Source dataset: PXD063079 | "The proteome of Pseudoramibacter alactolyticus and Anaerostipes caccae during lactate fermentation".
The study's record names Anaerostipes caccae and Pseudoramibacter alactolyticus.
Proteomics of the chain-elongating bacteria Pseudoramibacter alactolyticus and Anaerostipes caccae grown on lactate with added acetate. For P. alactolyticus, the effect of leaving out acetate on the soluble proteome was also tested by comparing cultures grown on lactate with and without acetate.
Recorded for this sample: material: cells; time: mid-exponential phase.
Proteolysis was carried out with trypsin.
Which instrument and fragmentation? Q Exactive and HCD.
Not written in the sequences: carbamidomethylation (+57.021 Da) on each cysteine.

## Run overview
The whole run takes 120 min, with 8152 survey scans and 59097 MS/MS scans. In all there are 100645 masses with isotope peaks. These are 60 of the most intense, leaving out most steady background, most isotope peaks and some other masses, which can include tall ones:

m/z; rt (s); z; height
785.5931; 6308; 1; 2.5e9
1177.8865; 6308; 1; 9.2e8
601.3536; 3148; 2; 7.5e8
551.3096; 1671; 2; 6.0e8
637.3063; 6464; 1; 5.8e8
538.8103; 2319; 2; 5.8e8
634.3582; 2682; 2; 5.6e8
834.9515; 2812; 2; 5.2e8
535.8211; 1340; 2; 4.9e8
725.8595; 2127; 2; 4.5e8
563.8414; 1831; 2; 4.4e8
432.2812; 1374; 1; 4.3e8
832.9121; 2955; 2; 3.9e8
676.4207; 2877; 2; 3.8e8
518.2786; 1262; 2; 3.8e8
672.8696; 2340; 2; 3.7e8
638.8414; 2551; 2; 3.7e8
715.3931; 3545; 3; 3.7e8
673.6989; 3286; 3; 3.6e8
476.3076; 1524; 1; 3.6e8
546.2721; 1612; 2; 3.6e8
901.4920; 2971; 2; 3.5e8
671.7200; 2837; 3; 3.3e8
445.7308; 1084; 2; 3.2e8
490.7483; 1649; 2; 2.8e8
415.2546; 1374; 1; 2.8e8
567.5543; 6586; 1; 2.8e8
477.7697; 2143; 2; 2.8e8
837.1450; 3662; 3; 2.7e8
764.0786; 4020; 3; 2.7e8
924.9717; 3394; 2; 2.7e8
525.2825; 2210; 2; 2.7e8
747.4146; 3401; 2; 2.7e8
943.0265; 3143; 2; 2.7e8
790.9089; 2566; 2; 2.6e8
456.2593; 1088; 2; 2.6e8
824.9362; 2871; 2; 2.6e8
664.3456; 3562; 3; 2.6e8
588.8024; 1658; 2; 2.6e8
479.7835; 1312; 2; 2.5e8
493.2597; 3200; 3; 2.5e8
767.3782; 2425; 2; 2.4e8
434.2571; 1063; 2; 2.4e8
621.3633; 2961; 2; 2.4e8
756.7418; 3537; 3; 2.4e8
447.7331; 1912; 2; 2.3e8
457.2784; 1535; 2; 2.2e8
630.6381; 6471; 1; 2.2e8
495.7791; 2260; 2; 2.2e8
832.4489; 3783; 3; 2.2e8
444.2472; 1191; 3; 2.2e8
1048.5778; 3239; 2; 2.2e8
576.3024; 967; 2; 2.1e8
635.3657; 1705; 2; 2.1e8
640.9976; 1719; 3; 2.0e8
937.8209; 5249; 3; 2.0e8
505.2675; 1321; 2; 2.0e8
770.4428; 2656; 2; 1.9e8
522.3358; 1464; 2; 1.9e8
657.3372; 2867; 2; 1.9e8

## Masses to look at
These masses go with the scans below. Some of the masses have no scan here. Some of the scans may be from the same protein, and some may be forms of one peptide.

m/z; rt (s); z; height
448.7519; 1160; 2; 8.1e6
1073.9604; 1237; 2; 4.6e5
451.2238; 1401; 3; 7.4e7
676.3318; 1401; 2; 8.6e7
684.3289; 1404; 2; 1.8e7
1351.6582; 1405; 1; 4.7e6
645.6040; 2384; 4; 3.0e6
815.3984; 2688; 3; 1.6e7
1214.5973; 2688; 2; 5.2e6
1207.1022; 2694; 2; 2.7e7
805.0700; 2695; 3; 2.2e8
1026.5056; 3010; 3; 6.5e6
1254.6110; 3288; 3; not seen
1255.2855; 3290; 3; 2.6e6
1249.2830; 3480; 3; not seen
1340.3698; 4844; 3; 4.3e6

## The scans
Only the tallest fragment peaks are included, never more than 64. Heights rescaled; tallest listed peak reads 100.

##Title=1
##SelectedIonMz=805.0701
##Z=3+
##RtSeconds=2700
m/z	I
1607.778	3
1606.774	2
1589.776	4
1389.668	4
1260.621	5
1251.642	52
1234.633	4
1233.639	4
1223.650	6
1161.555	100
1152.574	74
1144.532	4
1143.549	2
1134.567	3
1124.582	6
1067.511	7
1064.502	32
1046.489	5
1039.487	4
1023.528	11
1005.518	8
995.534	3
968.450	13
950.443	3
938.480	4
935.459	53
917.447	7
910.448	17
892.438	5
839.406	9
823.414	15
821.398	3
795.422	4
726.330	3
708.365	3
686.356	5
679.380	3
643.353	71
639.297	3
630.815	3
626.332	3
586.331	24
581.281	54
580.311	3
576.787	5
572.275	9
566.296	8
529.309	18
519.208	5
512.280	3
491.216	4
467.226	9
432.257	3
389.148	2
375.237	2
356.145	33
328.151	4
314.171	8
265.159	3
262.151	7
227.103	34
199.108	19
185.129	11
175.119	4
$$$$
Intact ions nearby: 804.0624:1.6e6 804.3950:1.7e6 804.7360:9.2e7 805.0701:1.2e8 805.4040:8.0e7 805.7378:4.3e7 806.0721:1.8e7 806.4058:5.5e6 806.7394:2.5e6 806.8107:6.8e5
Assignments:
mz,ion
175.12,y1 +R
262.15,y2 +S
375.24,y3 +L
432.26,y4 +G
529.31,y5 +P
265.16,y5++
586.33,y6 +G
643.35,y7 +G
935.46,y9 +EY
1064.50,y10 +E
1161.56,y11 +P
581.28,y11++
1260.62,y12 +V
630.82,y12++
1389.67,y13 +E
1589.78,y15 +SL
185.13,b2 +AI
314.17,b3 +E
686.36,b6 +MQL
823.41,b7 +H
910.45,b8 +S
1023.53,b9 +L
1152.57,b10 +E
576.79,b10++
1251.64,b11 +V
1606.77,b14 +PEE
512.28,y5-NH3
917.45,y9-H2O
1046.49,y10-H2O
1143.55,y11-H2O
1144.53,y11-NH3
572.28,y11-H2O++
892.44,b8-H2O
1005.52,b9-H2O
1134.57,b10-H2O
1233.64,b11-H2O
1067.51,b20-NH3++
795.42,a7
995.53,a9
1124.58,a10
1223.65,a11
199.11,internal PE-CO
227.10,internal PE
356.15,internal PEE
389.15,internal EMQ
467.23,internal HSLE
519.21,internal PEEY
1234.63,b11-H2O 13C
1607.78,b14 13C
Assignment: AIEMQLHSLEVPEEYGGPGLSR at M+1
Confidence in the match: 99%
From: Acyl-CoA dehydrogenase, C-terminal domain protein (ANACAC_01346, B0MCQ4, Anaerostipes caccae)

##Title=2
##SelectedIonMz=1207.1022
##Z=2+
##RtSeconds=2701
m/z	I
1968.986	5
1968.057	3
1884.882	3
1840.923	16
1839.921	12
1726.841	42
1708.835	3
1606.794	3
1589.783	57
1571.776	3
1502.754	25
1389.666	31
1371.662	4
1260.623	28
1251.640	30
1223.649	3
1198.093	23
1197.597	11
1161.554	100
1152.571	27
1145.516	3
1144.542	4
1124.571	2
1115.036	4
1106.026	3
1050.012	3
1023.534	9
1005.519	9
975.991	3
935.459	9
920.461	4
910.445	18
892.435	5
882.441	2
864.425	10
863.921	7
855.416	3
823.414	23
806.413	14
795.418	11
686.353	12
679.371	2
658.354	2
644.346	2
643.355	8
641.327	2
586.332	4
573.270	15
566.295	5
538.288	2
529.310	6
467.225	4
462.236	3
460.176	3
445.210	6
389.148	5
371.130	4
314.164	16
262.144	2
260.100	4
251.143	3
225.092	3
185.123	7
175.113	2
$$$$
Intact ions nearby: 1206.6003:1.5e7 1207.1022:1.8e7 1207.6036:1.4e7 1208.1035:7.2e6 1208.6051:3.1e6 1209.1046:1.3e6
Assignments:
mz,ion
529.31,y5
586.33,y6 +G
643.36,y7 +G
806.41,y8 +Y
935.46,y9 +E
1161.55,y11 +PE
1260.62,y12 +V
1389.67,y13 +E
1502.75,y14 +L
1589.78,y15 +S
1726.84,y16 +H
863.92,y16++
1839.92,y17 +L
920.46,y17++
1050.01,y19++ +MQ
445.21,b4
573.27,b5 +Q
686.35,b6 +L
823.41,b7 +H
910.45,b8 +S
1023.53,b9 +L
1152.57,b10 +E
1251.64,b11 +V
1371.66,y13-H2O
1571.78,y15-H2O
1708.84,y16-H2O
855.42,y16-NH3++
975.99,y18-NH3++
1106.03,y20-NH3++
892.44,b8-H2O
1005.52,b9-H2O
795.42,a7
1124.57,a10
1223.65,a11
1197.60,prec-H2O++
1198.09,prec-NH3++
389.15,internal EMQ
467.23,internal HSLE
864.43,y16++ 13C
1840.92,y17 13C
Assignment: AIEMQLHSLEVPEEYGGPGLSR at M+1
Confidence in the match: 99%
From: Acyl-CoA dehydrogenase, C-terminal domain protein (ANACAC_01346, B0MCQ4, Anaerostipes caccae)

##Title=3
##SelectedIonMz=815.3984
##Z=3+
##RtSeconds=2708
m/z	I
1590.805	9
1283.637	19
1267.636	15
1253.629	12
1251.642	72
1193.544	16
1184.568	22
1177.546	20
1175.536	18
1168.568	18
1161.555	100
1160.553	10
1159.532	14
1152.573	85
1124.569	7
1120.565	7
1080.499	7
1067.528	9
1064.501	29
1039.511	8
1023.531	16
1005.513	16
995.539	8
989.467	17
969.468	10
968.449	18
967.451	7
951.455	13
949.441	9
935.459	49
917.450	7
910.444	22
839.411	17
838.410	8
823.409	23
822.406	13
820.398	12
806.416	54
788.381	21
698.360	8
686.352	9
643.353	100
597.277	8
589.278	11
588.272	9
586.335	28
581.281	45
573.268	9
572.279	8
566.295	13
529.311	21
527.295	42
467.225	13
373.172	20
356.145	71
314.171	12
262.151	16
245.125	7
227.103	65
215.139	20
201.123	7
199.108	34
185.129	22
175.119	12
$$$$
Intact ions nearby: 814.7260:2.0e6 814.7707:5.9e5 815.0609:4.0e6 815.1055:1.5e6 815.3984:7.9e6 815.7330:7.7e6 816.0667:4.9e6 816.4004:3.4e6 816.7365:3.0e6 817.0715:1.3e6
Assignments: nothing assigned
Assignment: no reliable match

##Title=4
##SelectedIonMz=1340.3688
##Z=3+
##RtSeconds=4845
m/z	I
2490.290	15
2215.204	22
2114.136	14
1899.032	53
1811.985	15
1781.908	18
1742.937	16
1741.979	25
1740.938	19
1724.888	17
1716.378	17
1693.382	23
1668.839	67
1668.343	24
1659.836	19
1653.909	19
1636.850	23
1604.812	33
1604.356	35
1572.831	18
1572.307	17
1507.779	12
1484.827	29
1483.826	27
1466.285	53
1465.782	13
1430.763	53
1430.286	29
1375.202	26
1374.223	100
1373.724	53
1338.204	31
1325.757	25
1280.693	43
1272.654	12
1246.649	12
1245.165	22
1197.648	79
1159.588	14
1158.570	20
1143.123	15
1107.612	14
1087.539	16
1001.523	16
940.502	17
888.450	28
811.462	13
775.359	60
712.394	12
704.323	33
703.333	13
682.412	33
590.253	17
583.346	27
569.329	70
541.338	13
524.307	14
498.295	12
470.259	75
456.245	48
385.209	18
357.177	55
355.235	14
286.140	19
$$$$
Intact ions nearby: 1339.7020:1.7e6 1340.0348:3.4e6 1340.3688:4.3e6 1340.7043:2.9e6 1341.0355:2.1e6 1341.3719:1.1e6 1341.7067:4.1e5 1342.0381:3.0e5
Assignments:
mz,ion
704.32,y6
775.36,y7 +A
888.45,y8 +I
1001.52,y9 +L
1197.65,y11 +PV
1325.76,y12 +K
1483.83,y14 +GT
1653.91,y16 +GL
1740.94,y17 +S
1811.99,y18 +A
1899.03,y19 +S
1107.61,y22++ +TTI
1143.12,y23++ +A
1245.17,y25++ +GF
1280.69,y26++ +A
1338.20,y27++ +D
1373.72,y28++ +A
1430.29,y29++ +I
1465.78,y30++ +A
1668.34,y33++ +EEM(ox)
1724.89,y34++ +I
385.21,b4
456.25,b5 +A
569.33,b6 +L
682.41,b7 +I
811.46,b8 +E
940.50,b9 +E
1087.54,b10 +M(ox)
1158.57,b11 +A
1742.94,b36++
1659.84,y33-NH3++
1716.38,y34-NH3++
541.34,a6
286.14,internal DVA
355.24,internal VAAL
357.18,internal DVAA
1374.22,y28++ 13C
1466.29,y30++ 13C
1484.83,y14 13C
1668.84,y33++ 13C
Assignment: VDVAALIEEM(ox)AIADAGFATTISASGLGTKPVLIAGNEEQK at M+2
Confidence in the match: 98%
From: Acyl-CoA dehydrogenase, C-terminal domain protein (ANACAC_01346, B0MCQ4, Anaerostipes caccae)

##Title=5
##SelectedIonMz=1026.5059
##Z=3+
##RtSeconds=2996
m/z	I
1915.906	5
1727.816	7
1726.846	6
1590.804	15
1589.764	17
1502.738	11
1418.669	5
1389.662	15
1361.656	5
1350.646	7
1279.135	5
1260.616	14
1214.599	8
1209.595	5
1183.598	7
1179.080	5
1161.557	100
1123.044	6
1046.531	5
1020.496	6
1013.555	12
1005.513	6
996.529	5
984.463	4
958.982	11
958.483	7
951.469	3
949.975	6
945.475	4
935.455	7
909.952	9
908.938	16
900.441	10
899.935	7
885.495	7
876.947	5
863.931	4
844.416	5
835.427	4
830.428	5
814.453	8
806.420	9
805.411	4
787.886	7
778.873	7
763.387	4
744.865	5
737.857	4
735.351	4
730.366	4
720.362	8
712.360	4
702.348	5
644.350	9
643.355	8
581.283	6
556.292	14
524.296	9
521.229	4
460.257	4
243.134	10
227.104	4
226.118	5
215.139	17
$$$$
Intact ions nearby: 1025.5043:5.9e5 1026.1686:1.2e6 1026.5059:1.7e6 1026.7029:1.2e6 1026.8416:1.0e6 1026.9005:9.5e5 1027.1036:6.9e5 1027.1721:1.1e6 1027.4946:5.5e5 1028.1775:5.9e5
Assignments:
mz,ion
643.36,y7
806.42,y8 +Y
935.46,y9 +E
1161.56,y11 +PE
581.28,y11++
1260.62,y12 +V
1389.66,y13 +E
1502.74,y14 +L
1589.76,y15 +S
1726.85,y16 +H
863.93,y16++
1179.08,y21++
1214.60,y22++ +A
243.13,b2 +EI
521.23,b4 +YD
720.36,b6 +KA
1350.65,b11
787.89,b13++ +HS
844.42,b14++ +L
908.94,b15++ +E
958.48,b16++ +V
702.35,b6-H2O
945.48,b8-NH3
735.35,b12-H2O++
778.87,b13-H2O++
835.43,b14-H2O++
899.94,b15-H2O++
900.44,b15-NH3++
949.98,b16-NH3++
215.14,a2
1020.50,prec-NH3+++
227.10,internal PE
958.98,b16++ 13C
Assignment: EIYDKAIEM(ox)QLHSLEVPEEYGGPGLSR at M+1
Confidence in the match: 99%
From: Acyl-CoA dehydrogenase, C-terminal domain protein (ANACAC_01346, B0MCQ4, Anaerostipes caccae)

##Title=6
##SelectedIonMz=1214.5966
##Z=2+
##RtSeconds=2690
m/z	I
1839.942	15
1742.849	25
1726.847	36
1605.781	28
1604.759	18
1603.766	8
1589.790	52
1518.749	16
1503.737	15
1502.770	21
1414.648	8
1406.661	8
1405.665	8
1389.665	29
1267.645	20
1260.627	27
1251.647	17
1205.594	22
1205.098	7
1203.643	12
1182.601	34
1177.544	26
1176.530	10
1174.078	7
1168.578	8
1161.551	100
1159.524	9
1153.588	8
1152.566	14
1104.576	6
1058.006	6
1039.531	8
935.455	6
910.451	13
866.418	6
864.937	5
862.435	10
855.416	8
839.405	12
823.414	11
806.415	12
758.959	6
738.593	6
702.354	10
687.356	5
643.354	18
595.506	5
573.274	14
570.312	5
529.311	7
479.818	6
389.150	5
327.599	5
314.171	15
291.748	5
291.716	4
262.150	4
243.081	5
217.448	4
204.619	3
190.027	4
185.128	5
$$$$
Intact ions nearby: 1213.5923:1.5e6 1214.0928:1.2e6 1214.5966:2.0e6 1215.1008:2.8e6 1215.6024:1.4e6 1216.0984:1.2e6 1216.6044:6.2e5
Assignments:
mz,ion
262.15,y2 +SR
529.31,y5 +PGL
643.35,y7 +GG
806.42,y8 +Y
935.46,y9 +E
1161.55,y11 +PE
1260.63,y12 +V
1389.67,y13 +E
1502.77,y14 +L
1589.79,y15 +S
1726.85,y16 +H
1839.94,y17 +L
1058.01,y19++ +M(ox)Q
185.13,b2 +AI
314.17,b3 +E
702.35,b6 +M(ox)QL
839.41,b7 +H
1039.53,b9 +SL
1168.58,b10 +E
1267.65,b11 +V
855.42,y16-NH3++
1104.58,b10-CH4SO
1203.64,b11-CH4SO
1604.76,b14-H2O
1182.60,prec-CH4SO++
1205.59,prec-H2O++
Assignment: AIEM(ox)QLHSLEVPEEYGGPGLSR
Confidence in the match: 99%
From: Acyl-CoA dehydrogenase, C-terminal domain protein (ANACAC_01346, B0MCQ4, Anaerostipes caccae)

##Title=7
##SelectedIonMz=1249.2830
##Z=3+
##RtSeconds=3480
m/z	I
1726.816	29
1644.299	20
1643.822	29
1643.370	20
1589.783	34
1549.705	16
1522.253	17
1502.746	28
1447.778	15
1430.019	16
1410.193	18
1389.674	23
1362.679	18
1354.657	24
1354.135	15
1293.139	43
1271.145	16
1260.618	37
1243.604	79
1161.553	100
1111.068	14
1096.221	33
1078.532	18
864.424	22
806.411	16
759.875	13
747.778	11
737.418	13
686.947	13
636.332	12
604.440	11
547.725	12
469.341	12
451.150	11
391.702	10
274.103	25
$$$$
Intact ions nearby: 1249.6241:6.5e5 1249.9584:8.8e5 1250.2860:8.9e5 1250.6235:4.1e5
Compared with scan 6, the neutral mass is about 1317.65 Da heavier. The peaks in common include that scan's y8, y11, y12, y13, y14, y15 and y16.
Assignments:
mz,ion
806.41,y8
1161.55,y11 +PEE
1260.62,y12 +V
1389.67,y13 +E
1502.75,y14 +L
1589.78,y15 +S
1726.82,y16 +H
1271.15,y23++
1410.19,y25++ +YD
1643.82,y29++
274.10,b3 +SGE
1243.60,b21++
1293.14,b22++ +V
1522.25,y27-H2O++
Assignment: SGEWPKEIYDKAIEMQ(deam)LHSLEVPEEYGGPGLSR
Confidence in the match: 60%
Other contenders: other, probability 40%
From: Acyl-CoA dehydrogenase, C-terminal domain protein (ANACAC_01346, B0MCQ4, Anaerostipes caccae), if the peptide is right

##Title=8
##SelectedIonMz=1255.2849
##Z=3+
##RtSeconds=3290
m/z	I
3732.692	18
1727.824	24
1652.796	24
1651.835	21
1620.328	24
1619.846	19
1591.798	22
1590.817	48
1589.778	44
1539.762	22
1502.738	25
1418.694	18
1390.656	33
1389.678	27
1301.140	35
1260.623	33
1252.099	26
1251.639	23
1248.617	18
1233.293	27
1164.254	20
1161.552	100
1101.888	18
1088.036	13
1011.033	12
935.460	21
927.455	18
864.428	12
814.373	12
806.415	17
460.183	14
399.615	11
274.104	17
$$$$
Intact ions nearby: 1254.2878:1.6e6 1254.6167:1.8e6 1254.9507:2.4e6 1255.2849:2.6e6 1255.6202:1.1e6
Assignments:
mz,ion
806.42,y8
935.46,y9 +E
1161.55,y11 +PE
1260.62,y12 +V
1502.74,y14 +LE
1589.78,y15 +S
274.10,b3 +SGE
460.18,b4 +W
814.37,b7 +PKE
927.46,b8 +I
Assignment: SGEWPKEIYDKAIEM(ox)QLHSLEVPEEYGGPGLSR at M+3
Confidence in the match: 55%
Other contenders: SGEWPKEIYDKAIEM(ox)Q(deam)LHSLEVPEEYGGPGLSR at M+2, probability 25%; SGEWPKEIYDKAIEMQLH(ox)SLEVPEEYGGPGLSR at M+3, probability 5%
From: Acyl-CoA dehydrogenase, C-terminal domain protein (ANACAC_01346, B0MCQ4, Anaerostipes caccae)

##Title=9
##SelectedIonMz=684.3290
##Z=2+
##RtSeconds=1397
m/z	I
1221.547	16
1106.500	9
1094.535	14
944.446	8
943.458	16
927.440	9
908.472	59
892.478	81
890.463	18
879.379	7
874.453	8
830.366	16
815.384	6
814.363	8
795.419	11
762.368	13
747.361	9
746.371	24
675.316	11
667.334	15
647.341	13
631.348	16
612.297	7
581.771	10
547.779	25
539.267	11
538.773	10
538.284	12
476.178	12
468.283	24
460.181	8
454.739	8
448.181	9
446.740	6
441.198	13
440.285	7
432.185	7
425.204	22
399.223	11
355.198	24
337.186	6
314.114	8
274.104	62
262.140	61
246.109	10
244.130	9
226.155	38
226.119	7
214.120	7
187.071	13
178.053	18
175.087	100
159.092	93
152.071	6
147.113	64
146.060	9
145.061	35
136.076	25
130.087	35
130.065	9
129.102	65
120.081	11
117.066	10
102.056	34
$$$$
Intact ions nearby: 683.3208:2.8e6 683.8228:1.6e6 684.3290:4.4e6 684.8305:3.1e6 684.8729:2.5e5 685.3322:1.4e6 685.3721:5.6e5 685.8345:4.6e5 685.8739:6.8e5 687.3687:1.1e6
Assignments:
mz,ion
147.11,y1 +K
262.14,y2 +D
425.20,y3 +Y
538.28,y4 +I
667.33,y5 +E
795.42,y6 +K
892.48,y7 +P
446.74,y7++
1094.54,y8 +W(ox)
547.78,y8++
612.30,y9++ +E
145.06,b2 +SG
274.10,b3 +E
476.18,b4 +W(ox)
830.37,b7 +PKE
943.46,b8 +I
1106.50,b9 +Y
1221.55,b10 +D
129.10,y1-H2O
130.09,y1-NH3
244.13,y2-H2O
874.45,y7-H2O
538.77,y8-H2O++
539.27,y8-NH3++
117.07,a2
246.11,a3
448.18,a4
675.32,prec-H2O++
187.07,internal GE
226.16,internal PK
337.19,internal PKE-H2O
355.20,internal PKE
468.28,internal PKEI
631.35,internal PKEIY
746.37,internal PKEIYD
102.06,E immonium
136.08,Y immonium
159.09,W immonium
Assignment: SGEW(ox)PKEIYDK
Confidence in the match: 40%
Other contenders: SGEWP(ox)KEIYDK, probability 35%; other, probability 25%
Localization is not certain.
From: Acyl-CoA dehydrogenase, C-terminal domain protein (ANACAC_01346, B0MCQ4, Anaerostipes caccae), if the peptide is right

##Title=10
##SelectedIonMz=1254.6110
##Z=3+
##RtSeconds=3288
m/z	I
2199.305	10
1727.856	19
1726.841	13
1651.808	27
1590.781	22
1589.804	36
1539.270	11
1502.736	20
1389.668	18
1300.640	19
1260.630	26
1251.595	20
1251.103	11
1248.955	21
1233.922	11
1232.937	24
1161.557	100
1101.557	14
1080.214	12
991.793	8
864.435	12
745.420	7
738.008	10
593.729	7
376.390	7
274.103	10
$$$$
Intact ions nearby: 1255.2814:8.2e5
Assignments:
mz,ion
1161.56,y11
1260.63,y12 +V
1389.67,y13 +E
1502.74,y14 +L
1726.84,y16 +HS
274.10,b3 +SGE
1251.10,b21++
1300.64,b22++ +V
1251.60,b21++ 13C
1727.86,y16 13C
Assignment: SGEWPKEIYDKAIEM(ox)QLHSLEVPEEYGGPGLSR at M+1
Confidence in the match: 55%
Other contenders: other, probability 45%
From: Acyl-CoA dehydrogenase, C-terminal domain protein (ANACAC_01346, B0MCQ4, Anaerostipes caccae), if the peptide is right

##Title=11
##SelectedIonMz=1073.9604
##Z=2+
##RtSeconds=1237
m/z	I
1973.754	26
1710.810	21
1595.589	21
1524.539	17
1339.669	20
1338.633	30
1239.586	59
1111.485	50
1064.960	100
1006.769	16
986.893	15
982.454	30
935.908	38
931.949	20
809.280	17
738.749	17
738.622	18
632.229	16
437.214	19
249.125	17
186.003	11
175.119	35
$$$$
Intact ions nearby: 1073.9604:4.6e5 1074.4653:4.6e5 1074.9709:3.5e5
Assignments:
mz,ion
175.12,y1 +R
437.21,y3 +FD
982.45,y7
1111.49,y8 +E
1239.59,y9 +K
1338.63,y10 +V
935.91,y14++
809.28,b6
986.89,b15++
249.13,a2
1064.96,prec-H2O++
Assignment: EFCENEVKEQCKEFDR
Confidence in the match: 90%
From: Acyl-CoA dehydrogenase, C-terminal domain protein (ANACAC_01346, B0MCQ4, Anaerostipes caccae)

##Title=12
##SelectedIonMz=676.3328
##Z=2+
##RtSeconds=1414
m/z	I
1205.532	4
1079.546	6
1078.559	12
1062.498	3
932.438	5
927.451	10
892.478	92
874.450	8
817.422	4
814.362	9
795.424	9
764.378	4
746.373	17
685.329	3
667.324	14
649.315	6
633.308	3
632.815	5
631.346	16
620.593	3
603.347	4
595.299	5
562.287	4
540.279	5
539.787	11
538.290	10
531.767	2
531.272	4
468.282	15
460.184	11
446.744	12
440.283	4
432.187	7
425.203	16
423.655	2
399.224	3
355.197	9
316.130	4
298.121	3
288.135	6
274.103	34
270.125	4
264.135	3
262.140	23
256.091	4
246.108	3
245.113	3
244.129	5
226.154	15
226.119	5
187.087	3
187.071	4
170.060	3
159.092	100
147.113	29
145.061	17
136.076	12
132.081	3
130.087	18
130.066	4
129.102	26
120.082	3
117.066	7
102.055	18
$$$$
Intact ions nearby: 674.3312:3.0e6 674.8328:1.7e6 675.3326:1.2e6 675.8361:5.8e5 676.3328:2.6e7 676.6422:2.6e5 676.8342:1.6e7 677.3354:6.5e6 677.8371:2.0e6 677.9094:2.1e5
Assignments:
mz,ion
147.11,y1 +K
262.14,y2 +D
425.20,y3 +Y
538.29,y4 +I
667.32,y5 +E
795.42,y6 +K
892.48,y7 +P
446.74,y7++
1078.56,y8 +W
539.79,y8++
632.82,y10++ +GE
145.06,b2 +SG
274.10,b3 +E
460.18,b4 +W
685.33,b6 +PK
814.36,b7 +E
927.45,b8 +I
1205.53,b10 +YD
129.10,y1-H2O
130.09,y1-NH3
244.13,y2-H2O
245.11,y2-NH3
649.32,y5-H2O
531.27,y8-NH3++
595.30,y9-H2O++
256.09,b3-H2O
117.07,a2
246.11,a3
432.19,a4
187.07,internal GE
226.15,internal PK
288.14,internal EW-CO
298.12,internal EW-H2O
316.13,internal EW
355.20,internal PKE
468.28,internal PKEI
631.35,internal PKEIY
746.37,internal PKEIYD
102.06,E immonium
136.08,Y immonium
159.09,W immonium
Assignment: SGEWPKEIYDK
Confidence in the match: 99%
From: Acyl-CoA dehydrogenase, C-terminal domain protein (ANACAC_01346, B0MCQ4, Anaerostipes caccae)

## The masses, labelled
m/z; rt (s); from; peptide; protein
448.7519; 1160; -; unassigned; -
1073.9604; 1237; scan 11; EFCENEVKEQCKEFDR; Acyl-CoA dehydrogenase, C-terminal domain protein (B0MCQ4)
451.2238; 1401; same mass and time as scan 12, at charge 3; SGEWPKEIYDK; Acyl-CoA dehydrogenase, C-terminal domain protein (B0MCQ4)
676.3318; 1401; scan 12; SGEWPKEIYDK; Acyl-CoA dehydrogenase, C-terminal domain protein (B0MCQ4)
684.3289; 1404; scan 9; SGEW(ox)PKEIYDK (only a guess); Acyl-CoA dehydrogenase, C-terminal domain protein (B0MCQ4), if the peptide is right
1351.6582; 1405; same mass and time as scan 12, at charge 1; SGEWPKEIYDK; Acyl-CoA dehydrogenase, C-terminal domain protein (B0MCQ4)
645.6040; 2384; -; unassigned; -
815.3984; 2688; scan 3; unassigned; -
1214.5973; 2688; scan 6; AIEM(ox)QLHSLEVPEEYGGPGLSR; Acyl-CoA dehydrogenase, C-terminal domain protein (B0MCQ4)
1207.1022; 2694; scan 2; AIEMQLHSLEVPEEYGGPGLSR at M+1; Acyl-CoA dehydrogenase, C-terminal domain protein (B0MCQ4)
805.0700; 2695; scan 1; AIEMQLHSLEVPEEYGGPGLSR at M+1; Acyl-CoA dehydrogenase, C-terminal domain protein (B0MCQ4)
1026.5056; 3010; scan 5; EIYDKAIEM(ox)QLHSLEVPEEYGGPGLSR at M+1; Acyl-CoA dehydrogenase, C-terminal domain protein (B0MCQ4)
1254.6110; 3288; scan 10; SGEWPKEIYDKAIEM(ox)QLHSLEVPEEYGGPGLSR at M+1 (uncertain); Acyl-CoA dehydrogenase, C-terminal domain protein (B0MCQ4), if the peptide is right
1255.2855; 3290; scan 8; SGEWPKEIYDKAIEM(ox)QLHSLEVPEEYGGPGLSR at M+3 (modification uncertain); Acyl-CoA dehydrogenase, C-terminal domain protein (B0MCQ4)
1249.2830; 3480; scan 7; SGEWPKEIYDKAIEMQ(deam)LHSLEVPEEYGGPGLSR (uncertain); Acyl-CoA dehydrogenase, C-terminal domain protein (B0MCQ4), if the peptide is right
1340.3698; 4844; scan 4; VDVAALIEEM(ox)AIADAGFATTISASGLGTKPVLIAGNEEQK at M+2; Acyl-CoA dehydrogenase, C-terminal domain protein (B0MCQ4)

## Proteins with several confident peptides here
- Scans 1, 2, 4, 5, 6, 8, 11 and 12: 6 peptides of Acyl-CoA dehydrogenase, C-terminal domain protein (ANACAC_01346, B0MCQ4, Anaerostipes caccae). These scans cover residues 18-106 of its 378 residues. Scans 7, 9 and 10 may belong here too.